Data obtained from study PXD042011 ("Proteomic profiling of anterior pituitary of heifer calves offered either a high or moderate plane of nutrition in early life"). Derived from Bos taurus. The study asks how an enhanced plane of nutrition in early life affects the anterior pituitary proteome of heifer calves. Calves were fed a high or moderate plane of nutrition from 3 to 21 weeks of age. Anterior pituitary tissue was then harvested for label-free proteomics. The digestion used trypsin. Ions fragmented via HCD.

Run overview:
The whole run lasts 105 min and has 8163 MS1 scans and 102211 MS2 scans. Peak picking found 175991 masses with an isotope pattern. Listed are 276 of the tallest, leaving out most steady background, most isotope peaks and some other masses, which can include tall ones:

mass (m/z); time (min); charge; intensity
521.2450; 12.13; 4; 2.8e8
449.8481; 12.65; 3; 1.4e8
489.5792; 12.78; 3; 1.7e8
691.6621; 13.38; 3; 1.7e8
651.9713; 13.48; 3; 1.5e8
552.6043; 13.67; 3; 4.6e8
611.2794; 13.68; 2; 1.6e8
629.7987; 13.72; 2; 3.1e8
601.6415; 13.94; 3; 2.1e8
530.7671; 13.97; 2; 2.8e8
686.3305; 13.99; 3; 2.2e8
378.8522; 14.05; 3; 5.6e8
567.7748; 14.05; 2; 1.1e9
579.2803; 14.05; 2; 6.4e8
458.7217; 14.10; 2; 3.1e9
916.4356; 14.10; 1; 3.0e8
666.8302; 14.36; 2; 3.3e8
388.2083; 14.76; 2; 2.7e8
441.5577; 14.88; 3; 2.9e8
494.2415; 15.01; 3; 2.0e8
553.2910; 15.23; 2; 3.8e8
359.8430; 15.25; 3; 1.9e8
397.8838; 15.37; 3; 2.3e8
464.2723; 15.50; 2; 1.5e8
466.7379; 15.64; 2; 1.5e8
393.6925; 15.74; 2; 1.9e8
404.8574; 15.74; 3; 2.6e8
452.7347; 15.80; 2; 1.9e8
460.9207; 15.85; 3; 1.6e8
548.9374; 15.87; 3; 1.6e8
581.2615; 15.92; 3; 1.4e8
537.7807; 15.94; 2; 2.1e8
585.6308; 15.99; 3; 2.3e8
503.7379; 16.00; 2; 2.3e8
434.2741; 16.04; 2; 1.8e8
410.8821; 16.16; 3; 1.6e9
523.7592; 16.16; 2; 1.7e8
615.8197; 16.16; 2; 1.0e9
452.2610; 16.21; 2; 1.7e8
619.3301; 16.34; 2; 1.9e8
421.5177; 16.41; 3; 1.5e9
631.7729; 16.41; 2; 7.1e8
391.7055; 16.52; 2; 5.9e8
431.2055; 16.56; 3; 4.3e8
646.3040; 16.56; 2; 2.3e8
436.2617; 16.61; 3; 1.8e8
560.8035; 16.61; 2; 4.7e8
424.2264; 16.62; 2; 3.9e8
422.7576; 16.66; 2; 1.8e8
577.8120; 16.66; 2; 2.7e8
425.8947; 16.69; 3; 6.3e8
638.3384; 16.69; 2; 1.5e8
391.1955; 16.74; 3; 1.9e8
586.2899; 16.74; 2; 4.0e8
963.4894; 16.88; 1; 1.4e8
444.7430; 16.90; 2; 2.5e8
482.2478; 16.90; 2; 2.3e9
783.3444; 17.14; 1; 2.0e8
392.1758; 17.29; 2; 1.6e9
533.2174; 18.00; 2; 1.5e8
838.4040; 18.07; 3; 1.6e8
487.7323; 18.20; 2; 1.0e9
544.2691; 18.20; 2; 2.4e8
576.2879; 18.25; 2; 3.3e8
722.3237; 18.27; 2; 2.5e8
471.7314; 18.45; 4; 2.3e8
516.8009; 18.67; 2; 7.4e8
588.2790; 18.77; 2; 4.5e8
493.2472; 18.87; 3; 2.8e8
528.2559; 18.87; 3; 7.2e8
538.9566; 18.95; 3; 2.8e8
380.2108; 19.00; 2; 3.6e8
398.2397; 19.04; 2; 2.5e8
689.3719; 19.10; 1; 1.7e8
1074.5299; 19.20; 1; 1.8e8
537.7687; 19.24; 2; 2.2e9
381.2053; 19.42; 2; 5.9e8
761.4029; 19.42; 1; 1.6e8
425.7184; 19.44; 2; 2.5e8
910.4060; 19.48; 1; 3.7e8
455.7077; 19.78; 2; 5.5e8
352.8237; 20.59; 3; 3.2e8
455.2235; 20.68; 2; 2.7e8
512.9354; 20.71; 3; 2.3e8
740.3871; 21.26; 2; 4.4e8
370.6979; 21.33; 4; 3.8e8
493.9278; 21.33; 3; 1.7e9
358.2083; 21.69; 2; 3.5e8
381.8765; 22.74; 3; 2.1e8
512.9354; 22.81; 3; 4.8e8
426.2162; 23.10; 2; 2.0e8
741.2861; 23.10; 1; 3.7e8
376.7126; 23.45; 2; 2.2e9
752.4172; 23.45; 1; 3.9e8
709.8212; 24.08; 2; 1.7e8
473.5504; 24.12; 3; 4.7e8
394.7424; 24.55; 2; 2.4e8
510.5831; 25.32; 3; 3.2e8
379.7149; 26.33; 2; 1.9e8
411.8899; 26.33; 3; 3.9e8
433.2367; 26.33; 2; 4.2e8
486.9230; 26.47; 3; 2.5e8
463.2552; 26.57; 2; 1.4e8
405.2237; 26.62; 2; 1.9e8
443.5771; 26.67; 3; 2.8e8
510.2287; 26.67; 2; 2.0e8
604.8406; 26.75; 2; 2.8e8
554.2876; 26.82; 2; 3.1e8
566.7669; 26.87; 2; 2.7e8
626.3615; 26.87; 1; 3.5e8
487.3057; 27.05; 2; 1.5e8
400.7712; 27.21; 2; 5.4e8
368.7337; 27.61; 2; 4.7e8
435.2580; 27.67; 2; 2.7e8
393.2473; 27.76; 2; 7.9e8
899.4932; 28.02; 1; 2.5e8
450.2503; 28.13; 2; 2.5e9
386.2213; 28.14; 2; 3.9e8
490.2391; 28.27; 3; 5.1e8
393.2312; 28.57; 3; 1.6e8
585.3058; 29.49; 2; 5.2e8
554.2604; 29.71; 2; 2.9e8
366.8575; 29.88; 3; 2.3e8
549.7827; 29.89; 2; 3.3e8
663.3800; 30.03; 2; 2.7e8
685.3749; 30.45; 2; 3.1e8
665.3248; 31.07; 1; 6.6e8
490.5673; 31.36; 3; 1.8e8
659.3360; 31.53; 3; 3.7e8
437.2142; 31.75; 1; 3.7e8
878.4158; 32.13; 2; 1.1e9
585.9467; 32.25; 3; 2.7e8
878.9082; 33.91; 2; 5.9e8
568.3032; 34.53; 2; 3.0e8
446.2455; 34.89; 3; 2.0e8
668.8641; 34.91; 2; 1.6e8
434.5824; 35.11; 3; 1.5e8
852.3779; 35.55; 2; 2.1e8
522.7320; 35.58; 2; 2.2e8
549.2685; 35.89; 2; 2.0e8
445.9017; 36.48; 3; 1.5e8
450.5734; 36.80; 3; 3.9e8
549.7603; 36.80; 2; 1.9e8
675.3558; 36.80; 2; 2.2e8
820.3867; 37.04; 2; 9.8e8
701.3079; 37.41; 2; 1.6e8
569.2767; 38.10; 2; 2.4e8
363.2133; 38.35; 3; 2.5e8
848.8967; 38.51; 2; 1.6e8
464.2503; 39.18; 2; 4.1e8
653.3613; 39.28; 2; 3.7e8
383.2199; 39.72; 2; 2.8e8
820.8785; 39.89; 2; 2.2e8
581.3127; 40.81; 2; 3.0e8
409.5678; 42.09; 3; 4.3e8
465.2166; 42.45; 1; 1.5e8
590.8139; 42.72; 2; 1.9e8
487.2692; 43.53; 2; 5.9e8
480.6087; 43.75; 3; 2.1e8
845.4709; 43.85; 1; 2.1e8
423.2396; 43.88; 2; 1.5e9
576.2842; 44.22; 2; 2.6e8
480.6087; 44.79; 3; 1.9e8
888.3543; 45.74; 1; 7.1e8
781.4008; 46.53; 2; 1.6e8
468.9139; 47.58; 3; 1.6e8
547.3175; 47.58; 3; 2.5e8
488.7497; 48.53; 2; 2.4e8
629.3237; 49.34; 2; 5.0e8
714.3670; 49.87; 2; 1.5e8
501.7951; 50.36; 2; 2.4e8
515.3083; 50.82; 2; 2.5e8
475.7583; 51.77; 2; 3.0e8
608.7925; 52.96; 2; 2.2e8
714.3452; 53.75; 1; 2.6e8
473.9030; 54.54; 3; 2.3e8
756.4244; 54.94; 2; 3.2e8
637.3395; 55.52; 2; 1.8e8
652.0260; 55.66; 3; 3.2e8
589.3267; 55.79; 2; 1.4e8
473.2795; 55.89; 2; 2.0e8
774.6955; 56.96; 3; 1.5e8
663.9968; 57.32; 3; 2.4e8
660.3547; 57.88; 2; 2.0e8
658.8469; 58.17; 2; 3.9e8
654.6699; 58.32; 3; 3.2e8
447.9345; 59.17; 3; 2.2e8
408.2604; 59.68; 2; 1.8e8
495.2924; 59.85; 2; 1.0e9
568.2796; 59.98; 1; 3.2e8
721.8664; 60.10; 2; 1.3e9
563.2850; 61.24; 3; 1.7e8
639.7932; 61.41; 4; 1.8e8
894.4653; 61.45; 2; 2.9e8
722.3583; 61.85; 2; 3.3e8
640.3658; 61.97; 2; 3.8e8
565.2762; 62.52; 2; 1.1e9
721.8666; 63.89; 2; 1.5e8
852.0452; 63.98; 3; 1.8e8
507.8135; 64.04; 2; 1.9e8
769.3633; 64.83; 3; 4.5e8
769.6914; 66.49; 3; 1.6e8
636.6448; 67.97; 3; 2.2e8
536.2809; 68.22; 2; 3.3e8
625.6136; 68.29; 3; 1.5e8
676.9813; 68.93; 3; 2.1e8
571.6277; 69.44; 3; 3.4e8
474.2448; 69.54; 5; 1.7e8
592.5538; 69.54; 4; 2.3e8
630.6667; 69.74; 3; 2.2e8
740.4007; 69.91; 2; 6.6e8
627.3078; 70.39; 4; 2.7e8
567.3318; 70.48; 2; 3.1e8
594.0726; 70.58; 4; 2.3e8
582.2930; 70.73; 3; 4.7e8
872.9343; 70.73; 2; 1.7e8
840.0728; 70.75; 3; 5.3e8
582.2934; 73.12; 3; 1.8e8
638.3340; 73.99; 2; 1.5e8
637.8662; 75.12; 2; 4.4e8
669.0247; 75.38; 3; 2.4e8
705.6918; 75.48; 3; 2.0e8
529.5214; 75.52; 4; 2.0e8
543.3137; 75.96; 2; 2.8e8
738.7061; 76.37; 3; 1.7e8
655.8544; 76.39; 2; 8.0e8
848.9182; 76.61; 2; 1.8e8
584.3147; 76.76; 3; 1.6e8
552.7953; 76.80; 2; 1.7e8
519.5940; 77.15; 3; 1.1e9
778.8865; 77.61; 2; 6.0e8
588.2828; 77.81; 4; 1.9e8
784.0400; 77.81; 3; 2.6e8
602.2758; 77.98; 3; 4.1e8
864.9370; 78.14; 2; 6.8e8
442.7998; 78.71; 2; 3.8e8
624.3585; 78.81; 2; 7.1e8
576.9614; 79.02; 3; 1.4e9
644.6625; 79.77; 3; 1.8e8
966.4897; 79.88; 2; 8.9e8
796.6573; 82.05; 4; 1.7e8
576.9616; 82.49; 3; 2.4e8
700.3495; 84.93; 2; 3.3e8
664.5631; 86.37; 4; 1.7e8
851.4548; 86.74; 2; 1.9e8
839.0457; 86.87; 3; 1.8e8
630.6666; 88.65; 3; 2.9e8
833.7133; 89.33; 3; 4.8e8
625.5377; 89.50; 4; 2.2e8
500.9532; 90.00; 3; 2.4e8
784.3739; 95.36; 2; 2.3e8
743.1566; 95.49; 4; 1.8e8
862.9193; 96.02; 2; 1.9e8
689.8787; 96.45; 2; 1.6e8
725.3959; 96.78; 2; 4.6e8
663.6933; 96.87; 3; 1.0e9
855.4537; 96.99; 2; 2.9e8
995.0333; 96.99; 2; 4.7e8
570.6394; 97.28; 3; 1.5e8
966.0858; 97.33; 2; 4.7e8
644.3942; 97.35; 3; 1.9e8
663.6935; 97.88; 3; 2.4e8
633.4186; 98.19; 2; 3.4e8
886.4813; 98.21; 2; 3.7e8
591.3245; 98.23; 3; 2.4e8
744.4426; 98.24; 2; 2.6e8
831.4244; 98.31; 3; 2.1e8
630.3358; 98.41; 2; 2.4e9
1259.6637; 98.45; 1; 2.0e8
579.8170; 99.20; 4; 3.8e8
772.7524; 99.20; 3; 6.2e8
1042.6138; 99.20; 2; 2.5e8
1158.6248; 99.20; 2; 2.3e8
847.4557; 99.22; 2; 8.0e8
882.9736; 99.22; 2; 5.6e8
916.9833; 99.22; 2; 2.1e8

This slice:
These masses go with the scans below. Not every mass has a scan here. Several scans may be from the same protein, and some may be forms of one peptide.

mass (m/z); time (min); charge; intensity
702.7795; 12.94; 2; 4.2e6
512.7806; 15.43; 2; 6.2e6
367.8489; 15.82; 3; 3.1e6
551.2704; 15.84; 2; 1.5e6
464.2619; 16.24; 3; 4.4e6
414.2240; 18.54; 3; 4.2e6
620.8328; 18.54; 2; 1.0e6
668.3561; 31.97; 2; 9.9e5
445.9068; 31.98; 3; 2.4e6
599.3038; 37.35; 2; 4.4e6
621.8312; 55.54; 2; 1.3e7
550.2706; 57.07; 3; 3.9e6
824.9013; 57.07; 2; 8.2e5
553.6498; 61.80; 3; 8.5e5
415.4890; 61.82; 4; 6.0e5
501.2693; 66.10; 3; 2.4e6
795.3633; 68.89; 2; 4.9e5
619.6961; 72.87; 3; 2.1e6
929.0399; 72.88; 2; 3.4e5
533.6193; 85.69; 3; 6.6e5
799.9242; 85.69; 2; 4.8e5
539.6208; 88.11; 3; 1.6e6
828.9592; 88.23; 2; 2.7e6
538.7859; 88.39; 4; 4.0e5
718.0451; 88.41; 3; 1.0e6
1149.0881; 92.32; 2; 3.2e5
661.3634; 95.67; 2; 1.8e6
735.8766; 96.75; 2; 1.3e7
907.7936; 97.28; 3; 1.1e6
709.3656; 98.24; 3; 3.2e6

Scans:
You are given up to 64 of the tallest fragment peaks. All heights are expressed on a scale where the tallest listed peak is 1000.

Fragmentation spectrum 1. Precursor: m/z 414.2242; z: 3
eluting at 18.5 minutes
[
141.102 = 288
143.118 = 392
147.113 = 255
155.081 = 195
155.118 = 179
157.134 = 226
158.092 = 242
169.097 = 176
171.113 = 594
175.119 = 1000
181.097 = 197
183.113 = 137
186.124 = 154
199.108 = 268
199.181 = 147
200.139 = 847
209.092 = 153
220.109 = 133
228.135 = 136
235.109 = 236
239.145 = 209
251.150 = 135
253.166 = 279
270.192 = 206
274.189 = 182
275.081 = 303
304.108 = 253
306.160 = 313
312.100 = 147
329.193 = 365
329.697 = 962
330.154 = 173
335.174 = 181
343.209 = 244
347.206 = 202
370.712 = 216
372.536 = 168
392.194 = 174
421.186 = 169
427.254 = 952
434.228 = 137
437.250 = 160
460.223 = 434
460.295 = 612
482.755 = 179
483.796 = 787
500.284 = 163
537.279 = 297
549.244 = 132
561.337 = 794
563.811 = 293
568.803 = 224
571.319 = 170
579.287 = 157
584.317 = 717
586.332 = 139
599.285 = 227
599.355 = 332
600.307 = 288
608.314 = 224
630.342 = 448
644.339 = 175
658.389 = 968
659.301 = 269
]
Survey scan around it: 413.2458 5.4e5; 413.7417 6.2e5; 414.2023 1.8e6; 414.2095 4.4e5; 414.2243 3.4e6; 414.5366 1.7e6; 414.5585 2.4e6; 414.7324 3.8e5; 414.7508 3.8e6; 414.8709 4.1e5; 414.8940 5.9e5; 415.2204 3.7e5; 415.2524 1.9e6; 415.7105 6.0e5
Candidate peptides:
#1 NC[Carbamidomethyl]LLRPGSPAR: secure, 99%
From: Glutathione synthetase (GSS, Q5EAC2)
Peak annotations: 158.092 y1-NH3, 175.119 y1, 275.081 b2, 343.209 y3, 370.712 y7^2, 427.254 y8^2, 483.796 y9^2, 563.811 y10^2, 584.317 y6

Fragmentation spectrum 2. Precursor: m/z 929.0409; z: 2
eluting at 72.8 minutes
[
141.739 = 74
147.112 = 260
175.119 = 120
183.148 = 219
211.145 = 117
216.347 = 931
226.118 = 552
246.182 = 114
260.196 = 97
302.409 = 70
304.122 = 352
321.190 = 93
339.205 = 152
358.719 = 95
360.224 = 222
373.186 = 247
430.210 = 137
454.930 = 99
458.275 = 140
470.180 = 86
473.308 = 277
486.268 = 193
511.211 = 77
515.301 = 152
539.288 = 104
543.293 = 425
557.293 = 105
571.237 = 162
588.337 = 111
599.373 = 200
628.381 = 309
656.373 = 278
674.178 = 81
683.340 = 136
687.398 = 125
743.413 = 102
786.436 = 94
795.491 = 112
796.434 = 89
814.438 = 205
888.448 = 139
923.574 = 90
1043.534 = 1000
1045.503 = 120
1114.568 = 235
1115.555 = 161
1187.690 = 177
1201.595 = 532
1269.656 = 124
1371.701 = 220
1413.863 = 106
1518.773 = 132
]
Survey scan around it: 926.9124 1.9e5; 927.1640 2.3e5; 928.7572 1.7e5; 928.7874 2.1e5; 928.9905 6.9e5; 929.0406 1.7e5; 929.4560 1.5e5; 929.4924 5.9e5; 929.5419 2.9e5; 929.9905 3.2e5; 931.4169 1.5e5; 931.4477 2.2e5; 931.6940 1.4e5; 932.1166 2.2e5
Candidate peptides:
#1 AGESVLLYTKPVPELLK: probable, 90%
From: Beta-mannosidase (MANBA, Q29444)
Peak annotations: 147.112 y1, 260.196 y2, 557.293 b6, 599.373 y5, 795.491 y7, 1187.690 y10, 1413.863 y12

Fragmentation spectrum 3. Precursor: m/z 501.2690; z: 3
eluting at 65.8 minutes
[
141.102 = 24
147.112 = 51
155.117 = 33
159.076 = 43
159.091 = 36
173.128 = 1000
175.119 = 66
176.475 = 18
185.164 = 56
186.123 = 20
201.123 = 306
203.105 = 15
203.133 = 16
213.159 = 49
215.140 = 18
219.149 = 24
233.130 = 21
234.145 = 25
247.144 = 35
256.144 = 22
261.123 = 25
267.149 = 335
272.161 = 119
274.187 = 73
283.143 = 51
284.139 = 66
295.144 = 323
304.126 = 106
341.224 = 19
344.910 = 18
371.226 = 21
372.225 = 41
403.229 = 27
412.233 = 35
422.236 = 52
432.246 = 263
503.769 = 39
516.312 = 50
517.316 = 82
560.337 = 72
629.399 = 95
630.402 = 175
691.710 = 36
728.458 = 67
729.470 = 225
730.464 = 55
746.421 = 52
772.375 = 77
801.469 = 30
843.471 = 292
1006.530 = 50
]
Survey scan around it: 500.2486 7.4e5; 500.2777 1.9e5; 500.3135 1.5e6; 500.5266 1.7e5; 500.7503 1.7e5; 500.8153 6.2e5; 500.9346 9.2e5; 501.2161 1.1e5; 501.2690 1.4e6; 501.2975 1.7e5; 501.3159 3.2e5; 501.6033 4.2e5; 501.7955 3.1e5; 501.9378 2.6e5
Candidate peptides:
#1 TVFFYPWKPTSK with an M+1 precursor: secure, 99%
From: Beta-mannosidase (MANBA, Q29444)
Peak annotations: 147.112 y1, 159.091 W immonium, 173.128 a2, 201.123 b2, 219.149 int(VF-CO), 234.145 y2, 247.144 int(VF), 256.144 int(PW-CO), 261.123 int(YP), 267.149 int(FF-CO), 272.161 y5-NH3^2, 284.139 int(PW), 295.144 int(FF), 412.233 int(PWK), 422.236 y7^2, 432.246 y4, 503.769 y8^2, 560.337 y5, 746.421 y6, 843.471 y7, 1006.530 y8

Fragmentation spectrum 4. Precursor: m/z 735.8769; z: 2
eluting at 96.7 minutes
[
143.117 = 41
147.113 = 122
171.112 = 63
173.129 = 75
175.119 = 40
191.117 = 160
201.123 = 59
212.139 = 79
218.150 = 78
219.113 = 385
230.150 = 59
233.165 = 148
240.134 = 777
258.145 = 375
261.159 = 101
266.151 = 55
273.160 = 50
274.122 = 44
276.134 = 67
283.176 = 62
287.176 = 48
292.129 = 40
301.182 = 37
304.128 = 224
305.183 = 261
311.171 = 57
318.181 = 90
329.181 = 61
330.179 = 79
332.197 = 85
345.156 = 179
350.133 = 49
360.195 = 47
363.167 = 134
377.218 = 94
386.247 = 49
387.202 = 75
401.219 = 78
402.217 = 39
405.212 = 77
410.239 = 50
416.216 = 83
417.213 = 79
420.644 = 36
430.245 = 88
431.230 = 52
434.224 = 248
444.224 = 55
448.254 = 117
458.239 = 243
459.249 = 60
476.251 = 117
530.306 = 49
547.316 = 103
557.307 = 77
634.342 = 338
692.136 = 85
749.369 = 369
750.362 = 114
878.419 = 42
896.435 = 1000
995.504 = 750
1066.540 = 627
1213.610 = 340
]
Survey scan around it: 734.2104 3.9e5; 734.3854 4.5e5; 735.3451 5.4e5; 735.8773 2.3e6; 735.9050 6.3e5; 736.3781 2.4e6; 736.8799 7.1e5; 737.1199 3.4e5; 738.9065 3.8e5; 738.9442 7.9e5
Candidate peptides:
#1 GSIFAVFDSIESAK: secure, 99%
From: Lupus La protein homolog (SSB, P10881)
Peak annotations: 143.117 int(AV-CO), 147.113 y1, 171.112 int(AV), 191.117 int(FA-CO), 201.123 y2-NH3, 218.150 y2, 219.113 int(FA), 230.150 a3, 233.165 int(IF-CO), 240.134 b3-H2O, 258.145 b3, 261.159 int(IF), 305.183 y3, 318.181 int(FAV), 332.197 int(IFA), 350.133 int(FDS), 377.218 a4, 387.202 b4-H2O, 405.212 b4, 416.216 y4-H2O, 434.224 y4, 448.254 a5, 458.239 b5-H2O, 476.251 b5, 557.307 b6-H2O, 634.342 y6, 749.369 y7, 878.419 y8-H2O, 896.435 y8, 995.504 y9, 1066.540 y10, 1213.610 y11

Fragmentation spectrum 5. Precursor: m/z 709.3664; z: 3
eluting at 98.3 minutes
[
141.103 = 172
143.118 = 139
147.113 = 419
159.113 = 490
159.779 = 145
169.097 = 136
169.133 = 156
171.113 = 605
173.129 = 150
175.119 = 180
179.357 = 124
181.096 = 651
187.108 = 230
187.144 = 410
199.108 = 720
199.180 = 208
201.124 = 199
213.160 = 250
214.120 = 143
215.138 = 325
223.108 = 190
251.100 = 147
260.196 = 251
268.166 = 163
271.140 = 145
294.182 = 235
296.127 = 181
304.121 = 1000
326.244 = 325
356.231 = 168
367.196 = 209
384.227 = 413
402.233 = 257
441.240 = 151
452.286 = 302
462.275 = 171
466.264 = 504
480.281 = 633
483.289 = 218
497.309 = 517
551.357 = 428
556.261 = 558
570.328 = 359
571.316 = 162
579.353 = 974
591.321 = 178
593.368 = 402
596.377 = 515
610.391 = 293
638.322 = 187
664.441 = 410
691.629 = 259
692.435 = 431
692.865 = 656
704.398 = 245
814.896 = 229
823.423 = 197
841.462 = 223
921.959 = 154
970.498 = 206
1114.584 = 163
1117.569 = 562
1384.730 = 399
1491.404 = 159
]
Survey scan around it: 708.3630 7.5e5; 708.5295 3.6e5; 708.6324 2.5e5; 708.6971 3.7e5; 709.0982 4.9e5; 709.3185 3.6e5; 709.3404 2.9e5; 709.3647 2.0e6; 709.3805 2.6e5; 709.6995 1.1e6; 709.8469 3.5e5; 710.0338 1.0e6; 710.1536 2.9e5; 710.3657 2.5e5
Candidate peptides:
#1 VSPTIEDPGIFEHIEAMLK: secure, 99%
From: Acyl-CoA synthetase short-chain family member 3, mitochondrial (ACSS3, A7MB45)
Peak annotations: 147.113 y1, 159.113 a2, 169.097 b2-H2O, 187.108 b2, 260.196 y2, 268.166 int(PGI), 367.196 b4-H2O, 462.275 y4, 480.281 b5-H2O, 556.261 int(PTIED), 591.321 y5, 692.865 y12^2, 704.398 y6, 814.896 y14^2, 841.462 y7, 921.959 y16^2, 970.498 y8, 1117.569 y9, 1384.730 y12

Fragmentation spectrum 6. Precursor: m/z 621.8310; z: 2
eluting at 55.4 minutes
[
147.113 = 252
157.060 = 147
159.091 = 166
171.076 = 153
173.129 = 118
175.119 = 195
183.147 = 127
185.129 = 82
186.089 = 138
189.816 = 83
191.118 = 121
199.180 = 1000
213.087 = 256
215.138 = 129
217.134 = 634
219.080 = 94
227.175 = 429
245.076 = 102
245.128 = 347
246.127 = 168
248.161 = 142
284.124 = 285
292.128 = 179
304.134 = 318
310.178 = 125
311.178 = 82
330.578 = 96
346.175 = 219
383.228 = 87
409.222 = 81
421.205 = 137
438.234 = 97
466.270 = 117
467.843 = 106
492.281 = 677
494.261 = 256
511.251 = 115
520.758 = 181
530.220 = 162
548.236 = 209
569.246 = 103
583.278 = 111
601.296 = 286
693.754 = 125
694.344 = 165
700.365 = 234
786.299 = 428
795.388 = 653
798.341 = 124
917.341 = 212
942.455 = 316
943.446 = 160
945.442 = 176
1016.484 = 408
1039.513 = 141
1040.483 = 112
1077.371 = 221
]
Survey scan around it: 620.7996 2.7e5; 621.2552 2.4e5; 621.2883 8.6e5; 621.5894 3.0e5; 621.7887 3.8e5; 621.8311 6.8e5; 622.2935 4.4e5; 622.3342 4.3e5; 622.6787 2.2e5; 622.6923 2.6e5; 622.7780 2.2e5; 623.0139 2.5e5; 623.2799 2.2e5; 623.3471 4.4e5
Candidate peptides:
#1 LLANMVYQYK: secure, 99%
From: Proteasome subunit beta type-5 (PSMB5, Q32KL2)
Peak annotations: 147.113 y1, 199.180 a2, 227.175 b2, 310.178 y2, 421.205 y3-NH3, 438.234 y3, 601.296 y4, 700.365 y5, 945.442 y7, 1016.484 y8

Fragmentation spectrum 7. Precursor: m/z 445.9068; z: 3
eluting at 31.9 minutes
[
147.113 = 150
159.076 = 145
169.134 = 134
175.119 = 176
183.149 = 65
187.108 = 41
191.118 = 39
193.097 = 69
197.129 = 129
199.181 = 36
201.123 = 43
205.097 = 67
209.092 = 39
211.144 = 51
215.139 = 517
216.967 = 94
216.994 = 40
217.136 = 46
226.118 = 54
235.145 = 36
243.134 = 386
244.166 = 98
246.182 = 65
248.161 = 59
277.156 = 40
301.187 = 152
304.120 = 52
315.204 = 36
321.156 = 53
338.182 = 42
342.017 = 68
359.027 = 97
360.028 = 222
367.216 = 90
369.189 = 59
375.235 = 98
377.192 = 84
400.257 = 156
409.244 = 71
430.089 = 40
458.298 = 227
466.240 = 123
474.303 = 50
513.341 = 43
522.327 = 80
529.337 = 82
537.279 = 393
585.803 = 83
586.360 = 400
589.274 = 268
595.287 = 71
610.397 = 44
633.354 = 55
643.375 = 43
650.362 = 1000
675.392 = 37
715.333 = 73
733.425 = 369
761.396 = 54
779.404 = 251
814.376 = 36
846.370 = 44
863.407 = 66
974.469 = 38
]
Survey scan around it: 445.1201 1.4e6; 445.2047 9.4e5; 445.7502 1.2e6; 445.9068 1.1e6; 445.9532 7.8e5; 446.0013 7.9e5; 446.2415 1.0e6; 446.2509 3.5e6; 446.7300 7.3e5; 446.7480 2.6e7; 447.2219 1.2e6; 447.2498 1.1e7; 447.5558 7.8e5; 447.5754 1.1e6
Candidate peptides:
#1 GYRPDPQIYVK: probable, 90%
From: 2'-5' oligoadenylate synthase (OAS1X, F1N009)
Peak annotations: 147.113 y1, 193.097 a2, 246.182 y2, 377.192 b3, 409.244 y3, 522.327 y4, 589.274 b5, 633.354 y5-NH3, 814.376 b7
Probably co-isolated: LRNESDMKPVPIVGPK (4+, m/z 445.75): 244.166 y2, 301.187 y3, 400.257 y4, 513.341 y5, 715.333 b6, 846.370 b7, 974.469 b8

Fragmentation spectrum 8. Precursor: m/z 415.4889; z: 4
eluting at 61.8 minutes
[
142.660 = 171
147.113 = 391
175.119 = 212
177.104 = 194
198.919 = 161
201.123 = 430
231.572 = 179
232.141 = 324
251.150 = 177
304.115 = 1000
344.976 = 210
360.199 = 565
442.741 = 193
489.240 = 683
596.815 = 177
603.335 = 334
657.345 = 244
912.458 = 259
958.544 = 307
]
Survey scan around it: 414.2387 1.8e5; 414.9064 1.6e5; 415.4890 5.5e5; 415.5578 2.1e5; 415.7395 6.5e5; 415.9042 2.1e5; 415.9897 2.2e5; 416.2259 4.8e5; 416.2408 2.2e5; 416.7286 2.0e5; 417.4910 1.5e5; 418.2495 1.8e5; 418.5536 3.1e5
Candidate peptides:
#1 IHHLSSLLGVLEQGR: probable, 90%
From: Thiamine-triphosphatase (THTPA, Q8MKF1)
Peak annotations: 175.119 y1, 201.123 int(LS), 232.141 y2, 251.150 b2, 360.199 y3, 489.240 y4, 657.345 b6-H2O, 958.544 b9

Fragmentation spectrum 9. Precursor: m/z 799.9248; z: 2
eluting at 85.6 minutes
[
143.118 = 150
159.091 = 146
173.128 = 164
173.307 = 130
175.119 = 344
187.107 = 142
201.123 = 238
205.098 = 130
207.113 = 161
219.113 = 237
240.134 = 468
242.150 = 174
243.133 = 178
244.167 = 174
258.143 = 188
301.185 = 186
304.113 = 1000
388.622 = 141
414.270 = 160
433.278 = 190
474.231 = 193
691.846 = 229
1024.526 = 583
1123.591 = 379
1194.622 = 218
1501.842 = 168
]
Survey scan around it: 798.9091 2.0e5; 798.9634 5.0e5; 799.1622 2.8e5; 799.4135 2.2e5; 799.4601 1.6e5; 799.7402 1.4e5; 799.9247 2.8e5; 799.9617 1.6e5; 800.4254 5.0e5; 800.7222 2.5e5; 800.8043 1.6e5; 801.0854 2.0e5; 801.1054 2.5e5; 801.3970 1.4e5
Against scan 4, the neutral mass is about 128.10 Da heavier. Shared peaks include that scan's b3. Shifted by that mass: scan 4's y3 to 433.278 (y4 here), y8 to 1024.526 (y9 here), y9 to 1123.591 (y10 here), y10 to 1194.622 (y11 here).
Candidate peptides:
#1 GSIFAVFDSIESAKK: probable, 90%
From: Lupus La protein homolog (SSB, P10881)
Peak annotations: 240.134 b3-H2O, 258.143 b3, 433.278 y4, 1024.526 y9, 1123.591 y10, 1194.622 y11

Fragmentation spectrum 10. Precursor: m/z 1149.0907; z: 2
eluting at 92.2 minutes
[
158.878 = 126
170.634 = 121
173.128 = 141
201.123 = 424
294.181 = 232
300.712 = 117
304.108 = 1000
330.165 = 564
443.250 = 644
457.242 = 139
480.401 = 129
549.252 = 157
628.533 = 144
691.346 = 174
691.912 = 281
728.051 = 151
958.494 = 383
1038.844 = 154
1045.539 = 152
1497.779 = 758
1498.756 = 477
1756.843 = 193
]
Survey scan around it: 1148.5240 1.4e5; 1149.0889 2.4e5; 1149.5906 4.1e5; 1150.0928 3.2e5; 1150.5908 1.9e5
Candidate peptides:
#1 TVELVEEPIQNSPGLSFYFK: probable, 90%
From: Beta-mannosidase (MANBA, Q29444)
Peak annotations: 173.128 a2, 201.123 b2, 294.181 y2, 330.165 b3, 443.250 b4, 457.242 y3, 691.346 y5, 958.494 y8, 1045.539 y9, 1497.779 y13

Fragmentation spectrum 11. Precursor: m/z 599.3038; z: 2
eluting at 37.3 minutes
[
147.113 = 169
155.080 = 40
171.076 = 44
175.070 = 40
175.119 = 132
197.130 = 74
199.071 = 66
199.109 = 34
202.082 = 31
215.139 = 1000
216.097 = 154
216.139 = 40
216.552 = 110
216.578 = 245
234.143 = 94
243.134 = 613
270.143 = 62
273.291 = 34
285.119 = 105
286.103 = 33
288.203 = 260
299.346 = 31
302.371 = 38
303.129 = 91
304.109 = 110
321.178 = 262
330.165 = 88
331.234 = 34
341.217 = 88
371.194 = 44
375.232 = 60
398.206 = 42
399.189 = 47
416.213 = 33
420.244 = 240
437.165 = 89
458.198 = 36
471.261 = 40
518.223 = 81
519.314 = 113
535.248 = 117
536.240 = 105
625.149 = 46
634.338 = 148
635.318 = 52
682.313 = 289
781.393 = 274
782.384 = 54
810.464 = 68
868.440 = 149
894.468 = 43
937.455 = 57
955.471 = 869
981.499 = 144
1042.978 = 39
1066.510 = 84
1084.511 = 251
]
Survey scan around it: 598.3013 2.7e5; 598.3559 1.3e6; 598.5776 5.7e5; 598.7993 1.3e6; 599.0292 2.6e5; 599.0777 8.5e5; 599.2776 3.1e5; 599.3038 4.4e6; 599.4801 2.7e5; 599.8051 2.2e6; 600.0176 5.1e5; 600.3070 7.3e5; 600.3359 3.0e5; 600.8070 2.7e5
Candidate peptides:
#1 IESSFDVVSSK: secure, 99%
From: Beta-mannosidase (MANBA, Q29444)
Peak annotations: 147.113 y1, 175.070 int(SS), 215.139 a2, 234.143 y2, 243.134 b2, 321.178 y3, 330.165 b3, 399.189 b4-H2O, 420.244 y4, 437.165 int(SSFD), 519.314 y5, 634.338 y6, 868.440 y8, 937.455 y9-H2O, 955.471 y9, 1066.510 y10-H2O, 1084.511 y10

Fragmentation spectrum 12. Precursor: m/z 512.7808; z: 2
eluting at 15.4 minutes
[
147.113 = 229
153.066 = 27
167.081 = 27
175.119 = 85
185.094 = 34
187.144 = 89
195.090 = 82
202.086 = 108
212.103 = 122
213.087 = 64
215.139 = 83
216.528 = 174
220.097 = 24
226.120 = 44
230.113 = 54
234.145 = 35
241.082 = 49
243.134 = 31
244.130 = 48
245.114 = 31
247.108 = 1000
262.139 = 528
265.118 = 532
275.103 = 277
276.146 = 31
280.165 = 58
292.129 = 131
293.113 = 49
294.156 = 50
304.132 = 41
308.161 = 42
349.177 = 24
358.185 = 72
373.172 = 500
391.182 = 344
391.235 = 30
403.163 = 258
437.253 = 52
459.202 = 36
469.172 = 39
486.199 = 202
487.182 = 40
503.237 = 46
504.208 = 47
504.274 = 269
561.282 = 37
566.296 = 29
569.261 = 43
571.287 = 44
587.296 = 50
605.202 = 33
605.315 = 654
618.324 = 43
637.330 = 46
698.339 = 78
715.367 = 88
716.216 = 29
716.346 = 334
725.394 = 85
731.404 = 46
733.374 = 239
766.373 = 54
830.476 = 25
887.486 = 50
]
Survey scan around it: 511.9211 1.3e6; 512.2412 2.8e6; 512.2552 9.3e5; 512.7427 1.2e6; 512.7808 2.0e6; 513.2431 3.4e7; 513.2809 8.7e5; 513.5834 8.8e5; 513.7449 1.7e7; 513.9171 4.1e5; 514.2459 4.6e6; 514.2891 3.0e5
Candidate peptides:
#1 HGVIVAADSR: probable, 90%
From: Proteasome subunit beta type-5 (PSMB5, Q32KL2)
Peak annotations: 175.119 y1, 195.090 b2, 276.146 b3-H2O, 294.156 b3, 504.274 prec-NH3^2, 618.324 y6, 731.404 y7, 830.476 y8, 887.486 y9

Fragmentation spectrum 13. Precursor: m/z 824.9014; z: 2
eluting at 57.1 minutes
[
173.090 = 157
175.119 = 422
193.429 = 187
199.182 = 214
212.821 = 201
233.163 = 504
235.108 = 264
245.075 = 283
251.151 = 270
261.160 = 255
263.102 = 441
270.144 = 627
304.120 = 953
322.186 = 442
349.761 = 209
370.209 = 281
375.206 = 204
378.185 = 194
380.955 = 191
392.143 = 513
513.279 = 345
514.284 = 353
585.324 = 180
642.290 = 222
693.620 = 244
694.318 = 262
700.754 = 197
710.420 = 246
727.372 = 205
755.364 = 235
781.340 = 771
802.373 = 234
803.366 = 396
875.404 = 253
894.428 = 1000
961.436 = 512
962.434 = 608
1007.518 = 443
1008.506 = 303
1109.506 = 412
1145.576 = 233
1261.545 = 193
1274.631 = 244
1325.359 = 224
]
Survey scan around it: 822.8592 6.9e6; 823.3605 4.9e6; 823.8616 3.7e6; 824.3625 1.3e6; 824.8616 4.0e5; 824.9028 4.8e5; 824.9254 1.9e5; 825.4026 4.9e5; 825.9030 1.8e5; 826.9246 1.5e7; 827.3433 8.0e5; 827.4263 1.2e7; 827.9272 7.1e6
Candidate peptides:
#1 FIEDHLLSNEEFR: secure, 99%
From: 2'-5' oligoadenylate synthase (OAS1X, F1N009)
Peak annotations: 175.119 y1, 233.163 a2, 261.160 b2, 322.186 y2, 378.185 b6^2, 642.290 b5, 694.318 y5, 727.372 a6, 755.364 b6, 781.340 y6, 894.428 y7, 1007.518 y8

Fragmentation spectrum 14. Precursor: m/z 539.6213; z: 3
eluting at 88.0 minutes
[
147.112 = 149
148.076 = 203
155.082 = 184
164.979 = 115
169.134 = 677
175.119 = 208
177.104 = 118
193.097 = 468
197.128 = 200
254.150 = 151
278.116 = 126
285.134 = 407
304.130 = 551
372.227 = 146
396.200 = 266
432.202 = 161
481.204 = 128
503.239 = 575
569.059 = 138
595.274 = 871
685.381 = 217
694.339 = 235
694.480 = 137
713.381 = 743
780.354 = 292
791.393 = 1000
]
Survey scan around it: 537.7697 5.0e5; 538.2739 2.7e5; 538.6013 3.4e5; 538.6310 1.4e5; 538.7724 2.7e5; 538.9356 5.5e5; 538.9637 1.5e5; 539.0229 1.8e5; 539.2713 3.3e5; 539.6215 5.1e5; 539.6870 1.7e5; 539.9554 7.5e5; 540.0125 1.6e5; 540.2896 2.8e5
Candidate peptides:
#1 HFFAPLLPVGFEDK: secure, 99%
From: Beta-mannosidase (MANBA, Q29444)
Peak annotations: 147.112 y1, 169.134 int(PV-CO), 197.128 int(PV), 254.150 int(PVG), 285.134 b2, 396.200 y7^2, 432.202 b3, 503.239 b4, 595.274 y5, 685.381 a6, 694.339 y6, 713.381 b6, 791.393 y7

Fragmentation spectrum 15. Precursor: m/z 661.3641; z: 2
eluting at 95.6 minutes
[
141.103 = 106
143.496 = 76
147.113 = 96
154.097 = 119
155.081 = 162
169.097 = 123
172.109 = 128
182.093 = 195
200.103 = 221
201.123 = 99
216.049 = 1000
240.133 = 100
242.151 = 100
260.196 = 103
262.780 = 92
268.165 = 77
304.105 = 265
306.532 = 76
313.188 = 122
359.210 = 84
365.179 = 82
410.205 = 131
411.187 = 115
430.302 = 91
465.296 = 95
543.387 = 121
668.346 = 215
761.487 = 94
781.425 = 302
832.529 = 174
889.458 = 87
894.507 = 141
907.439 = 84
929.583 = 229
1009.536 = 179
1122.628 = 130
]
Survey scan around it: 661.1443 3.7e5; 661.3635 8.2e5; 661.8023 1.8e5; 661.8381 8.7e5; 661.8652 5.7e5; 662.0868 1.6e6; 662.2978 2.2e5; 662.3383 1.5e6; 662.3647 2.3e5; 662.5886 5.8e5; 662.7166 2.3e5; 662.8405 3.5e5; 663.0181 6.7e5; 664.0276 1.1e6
Candidate peptides:
#1 QAIDIIC[Carbamidomethyl]TFLK: secure, 99%
From: 2'-5' oligoadenylate synthase (OAS1X, F1N009)
Peak annotations: 147.113 y1, 172.109 a2, 182.093 b2-H2O, 200.103 b2, 260.196 y2, 313.188 b3, 410.205 b4-H2O, 411.187 b4-NH3, 668.346 y5, 781.425 y6, 894.507 y7, 1009.536 y8, 1122.628 y9
Probably co-isolated: IQYHEHVTEGFENMPAAFIGLLK (4+, m/z 661.84): 242.151 b2, 430.302 y4, 543.387 y5, 761.487 y7, 832.529 y8, 907.439 b7, 929.583 y9

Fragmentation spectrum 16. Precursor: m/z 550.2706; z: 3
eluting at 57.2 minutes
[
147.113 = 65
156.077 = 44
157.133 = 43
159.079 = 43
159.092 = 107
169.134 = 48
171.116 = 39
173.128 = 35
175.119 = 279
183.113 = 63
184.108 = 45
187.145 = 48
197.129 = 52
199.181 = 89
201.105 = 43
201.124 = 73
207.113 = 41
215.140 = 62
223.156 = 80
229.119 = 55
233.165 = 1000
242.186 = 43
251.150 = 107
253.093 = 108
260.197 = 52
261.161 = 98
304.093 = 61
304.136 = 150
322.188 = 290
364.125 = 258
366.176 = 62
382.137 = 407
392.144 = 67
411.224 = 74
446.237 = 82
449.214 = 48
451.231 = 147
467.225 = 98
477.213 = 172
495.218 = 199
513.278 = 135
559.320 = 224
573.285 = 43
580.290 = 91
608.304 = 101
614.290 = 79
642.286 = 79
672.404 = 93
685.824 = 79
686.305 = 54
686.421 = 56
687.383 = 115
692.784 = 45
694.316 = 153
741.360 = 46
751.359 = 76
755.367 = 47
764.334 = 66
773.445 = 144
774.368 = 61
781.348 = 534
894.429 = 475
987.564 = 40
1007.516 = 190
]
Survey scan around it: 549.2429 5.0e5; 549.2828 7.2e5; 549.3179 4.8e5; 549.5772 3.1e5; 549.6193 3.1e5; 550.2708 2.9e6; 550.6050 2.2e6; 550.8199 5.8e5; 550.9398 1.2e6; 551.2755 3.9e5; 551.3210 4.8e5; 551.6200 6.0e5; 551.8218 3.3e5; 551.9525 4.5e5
Same neutral mass as scan 13, in a different charge state and at about the same time. The peaks in common include that scan's b5, b6, y1, y2, y5, y6, y7 and y8.
Candidate peptides:
#1 FIEDHLLSNEEFR: secure, 99%
From: 2'-5' oligoadenylate synthase (OAS1X, F1N009)
Peak annotations: 173.128 int(LS-CO), 175.119 y1, 183.113 int(LS-H2O), 201.124 int(LS), 223.156 int(HL-CO), 233.165 a2, 251.150 int(HL), 253.093 int(DH), 261.161 b2, 322.188 y2, 364.125 int(EDH-H2O), 366.176 int(DHL), 382.137 int(EDH), 451.231 y3, 495.218 int(IEDH), 614.290 a5, 642.286 b5, 685.824 y11-H2O^2, 686.305 y11-NH3^2, 694.316 y5, 751.359 y12^2, 755.367 b6, 781.348 y6, 894.429 y7, 1007.516 y8

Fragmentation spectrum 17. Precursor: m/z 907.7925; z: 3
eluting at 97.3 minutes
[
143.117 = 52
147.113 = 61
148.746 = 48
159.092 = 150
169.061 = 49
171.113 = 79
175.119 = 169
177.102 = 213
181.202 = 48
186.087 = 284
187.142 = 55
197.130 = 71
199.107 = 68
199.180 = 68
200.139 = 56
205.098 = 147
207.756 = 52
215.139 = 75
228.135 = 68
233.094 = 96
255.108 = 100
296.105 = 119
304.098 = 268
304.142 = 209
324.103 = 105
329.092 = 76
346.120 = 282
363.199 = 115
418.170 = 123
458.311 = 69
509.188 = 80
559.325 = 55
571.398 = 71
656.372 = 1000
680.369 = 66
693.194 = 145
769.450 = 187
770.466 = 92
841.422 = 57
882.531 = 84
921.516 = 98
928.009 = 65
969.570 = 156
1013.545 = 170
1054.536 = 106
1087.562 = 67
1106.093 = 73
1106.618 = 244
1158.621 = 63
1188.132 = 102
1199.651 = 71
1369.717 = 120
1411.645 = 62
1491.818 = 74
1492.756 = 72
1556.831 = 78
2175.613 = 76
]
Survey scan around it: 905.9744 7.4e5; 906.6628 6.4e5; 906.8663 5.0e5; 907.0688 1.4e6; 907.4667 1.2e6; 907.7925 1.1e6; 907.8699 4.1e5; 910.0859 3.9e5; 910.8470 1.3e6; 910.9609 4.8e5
Candidate peptides:
#1 GQC[Carbamidomethyl]YWGLSYLGTNIHSLLPPVSTR with an M+2 precursor: secure, 98%
From: Inositol polyphosphate 1-phosphatase (INPP1, P21327)
Peak annotations: 143.117 int(GL-CO), 159.092 W immonium, 169.061 b2-NH3, 171.113 int(GL), 175.119 y1, 186.087 b2, 197.130 int(PV), 200.139 int(NI-CO), 228.135 int(NI), 296.105 int(C[Carbamidomethyl]Y-CO), 324.103 int(C[Carbamidomethyl]Y), 329.092 b3-NH3, 346.120 b3, 363.199 y3, 509.188 b4, 559.325 y5, 656.372 y6, 769.450 y7, 882.531 y8, 928.009 y17^2, 969.570 y9, 1106.093 y20^2, 1106.618 y10, 1491.818 y14

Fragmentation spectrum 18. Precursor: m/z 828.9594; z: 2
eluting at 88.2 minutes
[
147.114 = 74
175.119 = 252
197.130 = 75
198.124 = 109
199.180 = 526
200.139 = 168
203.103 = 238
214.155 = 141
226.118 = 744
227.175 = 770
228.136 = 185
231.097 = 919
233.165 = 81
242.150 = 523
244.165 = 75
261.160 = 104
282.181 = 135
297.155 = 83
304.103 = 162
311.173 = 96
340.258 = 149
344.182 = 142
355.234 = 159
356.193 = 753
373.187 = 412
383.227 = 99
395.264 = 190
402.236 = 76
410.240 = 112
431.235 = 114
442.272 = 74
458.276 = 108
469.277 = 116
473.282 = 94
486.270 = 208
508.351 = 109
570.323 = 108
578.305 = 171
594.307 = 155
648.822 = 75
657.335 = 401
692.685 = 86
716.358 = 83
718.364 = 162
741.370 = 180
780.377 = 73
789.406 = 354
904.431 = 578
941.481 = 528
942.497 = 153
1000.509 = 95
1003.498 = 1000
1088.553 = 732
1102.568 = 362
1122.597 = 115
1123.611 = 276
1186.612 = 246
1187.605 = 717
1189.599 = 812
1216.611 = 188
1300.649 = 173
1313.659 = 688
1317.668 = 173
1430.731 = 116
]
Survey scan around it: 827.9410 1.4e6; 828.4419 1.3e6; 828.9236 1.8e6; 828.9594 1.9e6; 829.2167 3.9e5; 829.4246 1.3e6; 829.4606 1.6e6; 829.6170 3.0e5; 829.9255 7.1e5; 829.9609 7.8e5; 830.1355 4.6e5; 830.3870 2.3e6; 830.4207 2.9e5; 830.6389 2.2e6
Candidate peptides:
#1 LLLQSVVDANMNALR: secure, 99%
From: Beta-mannosidase (MANBA, Q29444)
Peak annotations: 175.119 y1, 199.180 a2, 227.175 b2, 340.258 b3, 355.234 int(LLQ), 473.282 y4, 718.364 y6, 789.406 y7, 904.431 y8, 1003.498 y9, 1102.568 y10, 1189.599 y11, 1317.668 y12, 1430.731 y13
Probably co-isolated: TELPQFISYFQQR (2+, m/z 828.92): 231.097 b2, 344.182 b3, 431.235 y3, 578.305 y4, 716.358 b6, 741.370 y5, 941.481 y7, 1088.553 y8, 1216.611 y9, 1313.659 y10

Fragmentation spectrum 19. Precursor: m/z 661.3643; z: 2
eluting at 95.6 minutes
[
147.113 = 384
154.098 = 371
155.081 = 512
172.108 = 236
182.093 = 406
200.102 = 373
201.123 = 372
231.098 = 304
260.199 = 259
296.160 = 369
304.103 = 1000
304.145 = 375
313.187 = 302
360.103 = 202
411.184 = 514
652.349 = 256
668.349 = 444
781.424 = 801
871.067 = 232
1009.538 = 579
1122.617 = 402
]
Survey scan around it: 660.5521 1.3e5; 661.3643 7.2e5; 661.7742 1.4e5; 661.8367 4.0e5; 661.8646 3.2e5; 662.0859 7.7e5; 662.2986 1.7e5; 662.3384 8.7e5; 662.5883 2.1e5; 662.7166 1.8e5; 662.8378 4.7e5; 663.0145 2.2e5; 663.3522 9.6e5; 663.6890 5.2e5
Same precursor as scan 15 and at about the same time. Recurring here: that scan's b2, b3, y1, y2, y5, y6, y8 and y9.
Candidate peptides:
#1 QAIDIIC[Carbamidomethyl]TFLK: secure, 99%
From: 2'-5' oligoadenylate synthase (OAS1X, F1N009)
Peak annotations: 147.113 y1, 172.108 a2, 182.093 b2-H2O, 200.102 b2, 260.199 y2, 296.160 b3-NH3, 313.187 b3, 411.184 b4-NH3, 652.349 prec-H2O^2, 668.349 y5, 781.424 y6, 1009.538 y8, 1122.617 y9

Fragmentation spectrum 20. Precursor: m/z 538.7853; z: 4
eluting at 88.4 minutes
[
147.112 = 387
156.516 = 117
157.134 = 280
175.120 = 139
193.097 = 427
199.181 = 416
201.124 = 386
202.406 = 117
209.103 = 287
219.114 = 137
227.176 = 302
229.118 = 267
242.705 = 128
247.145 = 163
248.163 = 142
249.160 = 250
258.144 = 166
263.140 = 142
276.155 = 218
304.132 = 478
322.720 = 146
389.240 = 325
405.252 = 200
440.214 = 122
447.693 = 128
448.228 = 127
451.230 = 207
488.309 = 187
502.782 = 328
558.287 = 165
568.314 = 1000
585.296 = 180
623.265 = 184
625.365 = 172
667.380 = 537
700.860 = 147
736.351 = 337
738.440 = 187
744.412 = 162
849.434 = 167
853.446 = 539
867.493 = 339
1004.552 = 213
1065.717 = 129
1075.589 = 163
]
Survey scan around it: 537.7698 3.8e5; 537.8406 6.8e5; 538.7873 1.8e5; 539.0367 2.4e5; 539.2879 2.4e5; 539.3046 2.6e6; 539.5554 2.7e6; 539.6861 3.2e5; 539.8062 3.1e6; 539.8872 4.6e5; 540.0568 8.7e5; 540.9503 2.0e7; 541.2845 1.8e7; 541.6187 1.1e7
Candidate peptides:
#1 YKDTDLLILFKEDYFTK: probable, 90%
From: Lupus La protein homolog (SSB, P10881)
Peak annotations: 147.112 y1, 248.163 y2, 558.287 y4, 623.265 b5, 667.380 b11-NH3^2, 736.351 b6, 849.434 b7, 1075.589 b9
Probably co-isolated: KYIYVADILAHEIHVLEK (4+, m/z 539.30): 276.155 y2, 389.240 y3, 488.309 y4, 568.314 b4, 625.365 y5, 853.446 b7, 867.493 y7, 1004.552 y8

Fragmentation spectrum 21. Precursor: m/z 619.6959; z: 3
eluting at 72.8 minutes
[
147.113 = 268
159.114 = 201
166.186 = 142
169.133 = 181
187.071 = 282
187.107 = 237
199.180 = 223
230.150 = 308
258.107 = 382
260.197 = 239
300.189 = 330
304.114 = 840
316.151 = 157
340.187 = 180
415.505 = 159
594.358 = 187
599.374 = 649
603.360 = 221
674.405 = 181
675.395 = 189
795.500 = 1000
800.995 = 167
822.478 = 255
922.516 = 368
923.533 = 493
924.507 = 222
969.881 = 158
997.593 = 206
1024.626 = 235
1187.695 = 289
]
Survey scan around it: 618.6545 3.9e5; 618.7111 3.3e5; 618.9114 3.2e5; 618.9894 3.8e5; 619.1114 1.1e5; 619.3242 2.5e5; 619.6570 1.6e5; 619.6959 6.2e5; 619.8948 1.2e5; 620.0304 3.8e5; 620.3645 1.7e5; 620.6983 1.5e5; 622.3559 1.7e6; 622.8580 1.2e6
The same neutral mass as scan 2, in a different charge state and at about the same time. Shared peaks include that scan's y1, y2, y5, y7 and y10.
Candidate peptides:
#1 AGESVLLYTKPVPELLK: probable, 90%
From: Beta-mannosidase (MANBA, Q29444)
Peak annotations: 147.113 y1, 258.107 b3, 260.197 y2, 300.189 y5^2, 316.151 int(ESV), 340.187 int(PEL), 594.358 y10^2, 599.374 y5, 795.500 y7, 1024.626 y9, 1187.695 y10

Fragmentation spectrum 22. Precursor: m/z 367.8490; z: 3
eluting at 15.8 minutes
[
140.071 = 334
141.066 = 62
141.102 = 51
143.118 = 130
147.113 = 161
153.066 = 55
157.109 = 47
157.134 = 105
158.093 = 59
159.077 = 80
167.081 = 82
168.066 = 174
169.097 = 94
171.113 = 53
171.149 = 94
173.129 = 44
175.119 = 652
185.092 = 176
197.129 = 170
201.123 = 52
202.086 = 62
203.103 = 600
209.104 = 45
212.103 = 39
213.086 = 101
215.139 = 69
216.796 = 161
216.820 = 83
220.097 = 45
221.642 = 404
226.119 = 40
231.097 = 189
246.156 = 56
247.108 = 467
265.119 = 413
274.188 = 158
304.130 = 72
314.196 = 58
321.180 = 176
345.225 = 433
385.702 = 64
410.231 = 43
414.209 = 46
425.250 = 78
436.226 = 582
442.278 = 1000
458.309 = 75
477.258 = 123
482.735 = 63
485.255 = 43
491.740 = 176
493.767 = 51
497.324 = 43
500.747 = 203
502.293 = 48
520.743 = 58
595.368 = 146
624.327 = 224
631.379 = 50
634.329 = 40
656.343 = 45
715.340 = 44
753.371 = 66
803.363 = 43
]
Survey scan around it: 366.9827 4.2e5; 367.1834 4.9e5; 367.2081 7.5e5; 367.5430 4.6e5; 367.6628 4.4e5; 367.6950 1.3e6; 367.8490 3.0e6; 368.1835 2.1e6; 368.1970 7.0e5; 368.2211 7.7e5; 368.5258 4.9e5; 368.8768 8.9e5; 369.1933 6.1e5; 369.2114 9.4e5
Candidate peptides:
#1 TETEFYRR: secure, 99%
From: Beta-mannosidase (MANBA, Q29444)
Peak annotations: 157.109 y1-H2O, 158.093 y1-NH3, 175.119 y1, 203.103 a2, 213.086 b2-H2O, 231.097 b2, 314.196 y2-NH3, 321.180 y4^2, 385.702 y5^2, 436.226 y6^2, 477.258 y3-NH3, 491.740 y7-H2O^2, 500.747 y7^2, 624.327 y4-NH3, 753.371 y5-NH3

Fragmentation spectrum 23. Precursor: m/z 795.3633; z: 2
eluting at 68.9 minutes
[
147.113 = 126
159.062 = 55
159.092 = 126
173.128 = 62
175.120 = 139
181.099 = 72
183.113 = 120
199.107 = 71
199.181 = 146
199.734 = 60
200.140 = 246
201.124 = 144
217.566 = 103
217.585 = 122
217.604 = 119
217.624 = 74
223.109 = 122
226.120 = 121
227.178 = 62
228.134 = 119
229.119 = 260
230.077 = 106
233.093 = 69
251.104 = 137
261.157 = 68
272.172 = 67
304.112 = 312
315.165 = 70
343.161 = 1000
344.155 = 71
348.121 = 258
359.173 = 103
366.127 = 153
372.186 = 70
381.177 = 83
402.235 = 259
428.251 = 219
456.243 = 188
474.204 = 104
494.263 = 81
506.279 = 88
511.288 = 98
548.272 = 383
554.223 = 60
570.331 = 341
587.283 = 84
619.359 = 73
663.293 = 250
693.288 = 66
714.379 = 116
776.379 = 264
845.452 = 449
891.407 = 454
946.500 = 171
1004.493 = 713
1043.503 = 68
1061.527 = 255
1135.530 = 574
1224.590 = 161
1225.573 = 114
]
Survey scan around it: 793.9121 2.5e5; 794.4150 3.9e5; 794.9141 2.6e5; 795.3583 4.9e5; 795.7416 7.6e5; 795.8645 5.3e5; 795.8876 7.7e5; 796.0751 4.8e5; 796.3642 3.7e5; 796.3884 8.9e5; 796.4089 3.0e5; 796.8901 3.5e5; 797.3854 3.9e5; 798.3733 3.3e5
Candidate peptides:
#1 DSYYDTPELSLMR: secure, 99%
From: Thiamine-triphosphatase (THTPA, Q8MKF1)
Peak annotations: 175.120 y1, 348.121 b3-H2O, 366.127 b3, 506.279 y4, 619.359 y5, 845.452 y7, 946.500 y8, 1061.527 y9, 1224.590 y10
Probably co-isolated: LDNLMLDLDGTENK (2+, m/z 795.89): 147.113 y1, 229.119 b2, 261.157 y2, 343.161 b3, 456.243 b4, 587.283 b5, 663.293 y6, 776.379 y7, 891.407 y8, 1004.493 y9, 1043.503 b9, 1135.530 y10

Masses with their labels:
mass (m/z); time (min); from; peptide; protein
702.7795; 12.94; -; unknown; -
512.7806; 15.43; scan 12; HGVIVAADSR; PSMB5
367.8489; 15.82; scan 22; TETEFYRR; MANBA
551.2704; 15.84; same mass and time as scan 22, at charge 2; TETEFYRR; MANBA
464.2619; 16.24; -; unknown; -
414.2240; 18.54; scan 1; NC[Carbamidomethyl]LLRPGSPAR; GSS
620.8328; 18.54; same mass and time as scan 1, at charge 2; NC[Carbamidomethyl]LLRPGSPAR; GSS
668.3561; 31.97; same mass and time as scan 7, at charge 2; GYRPDPQIYVK; OAS1X
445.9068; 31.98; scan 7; GYRPDPQIYVK; OAS1X
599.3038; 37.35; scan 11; IESSFDVVSSK; MANBA
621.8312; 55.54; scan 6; LLANMVYQYK; PSMB5
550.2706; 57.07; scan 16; FIEDHLLSNEEFR; OAS1X
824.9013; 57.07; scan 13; FIEDHLLSNEEFR; OAS1X
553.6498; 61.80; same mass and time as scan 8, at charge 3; IHHLSSLLGVLEQGR; THTPA
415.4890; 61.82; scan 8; IHHLSSLLGVLEQGR; THTPA
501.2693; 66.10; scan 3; TVFFYPWKPTSK with an M+1 precursor; MANBA
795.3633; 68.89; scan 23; DSYYDTPELSLMR; THTPA
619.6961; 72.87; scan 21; AGESVLLYTKPVPELLK; MANBA
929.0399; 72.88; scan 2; AGESVLLYTKPVPELLK; MANBA
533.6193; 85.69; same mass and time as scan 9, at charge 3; GSIFAVFDSIESAKK; SSB
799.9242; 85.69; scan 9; GSIFAVFDSIESAKK; SSB
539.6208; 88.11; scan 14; HFFAPLLPVGFEDK; MANBA
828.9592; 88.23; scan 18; LLLQSVVDANMNALR; MANBA
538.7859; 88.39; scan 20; YKDTDLLILFKEDYFTK; SSB
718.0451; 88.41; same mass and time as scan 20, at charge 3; YKDTDLLILFKEDYFTK; SSB
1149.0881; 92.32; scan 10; TVELVEEPIQNSPGLSFYFK; MANBA
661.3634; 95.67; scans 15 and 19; QAIDIIC[Carbamidomethyl]TFLK; OAS1X
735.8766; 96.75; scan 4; GSIFAVFDSIESAK; SSB
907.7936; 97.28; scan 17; GQC[Carbamidomethyl]YWGLSYLGTNIHSLLPPVSTR with an M+2 precursor; INPP1
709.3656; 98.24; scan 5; VSPTIEDPGIFEHIEAMLK; ACSS3

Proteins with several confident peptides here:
- Scans 2, 3, 10, 11, 14, 18, 21 and 22: 7 peptides of Beta-mannosidase (MANBA, Q29444). These scans cover residues 235-245, 325-344, 374-388, 632-639, 686-699, 743-759 and 852-863 of its 879 residues.
- Scans 4, 9 and 20: 3 peptides of Lupus La protein homolog (SSB, P10881). These scans cover residues 152-166 and 175-191 of its 404 residues.
- Scans 6 and 12: 2 peptides of Proteasome subunit beta type-5 (PSMB5, Q32KL2). These scans cover residues 69-78 and 141-150 of its 263 residues.
- Scans 7, 13, 15, 16 and 19: 3 peptides of 2'-5' oligoadenylate synthase (OAS1X, F1N009). These scans cover residues 15-27, 32-42 and 160-170 of its 383 residues.
- Scans 8 and 23: 2 peptides of Thiamine-triphosphatase (THTPA, Q8MKF1). These scans cover residues 37-49 and 175-189 of its 219 residues.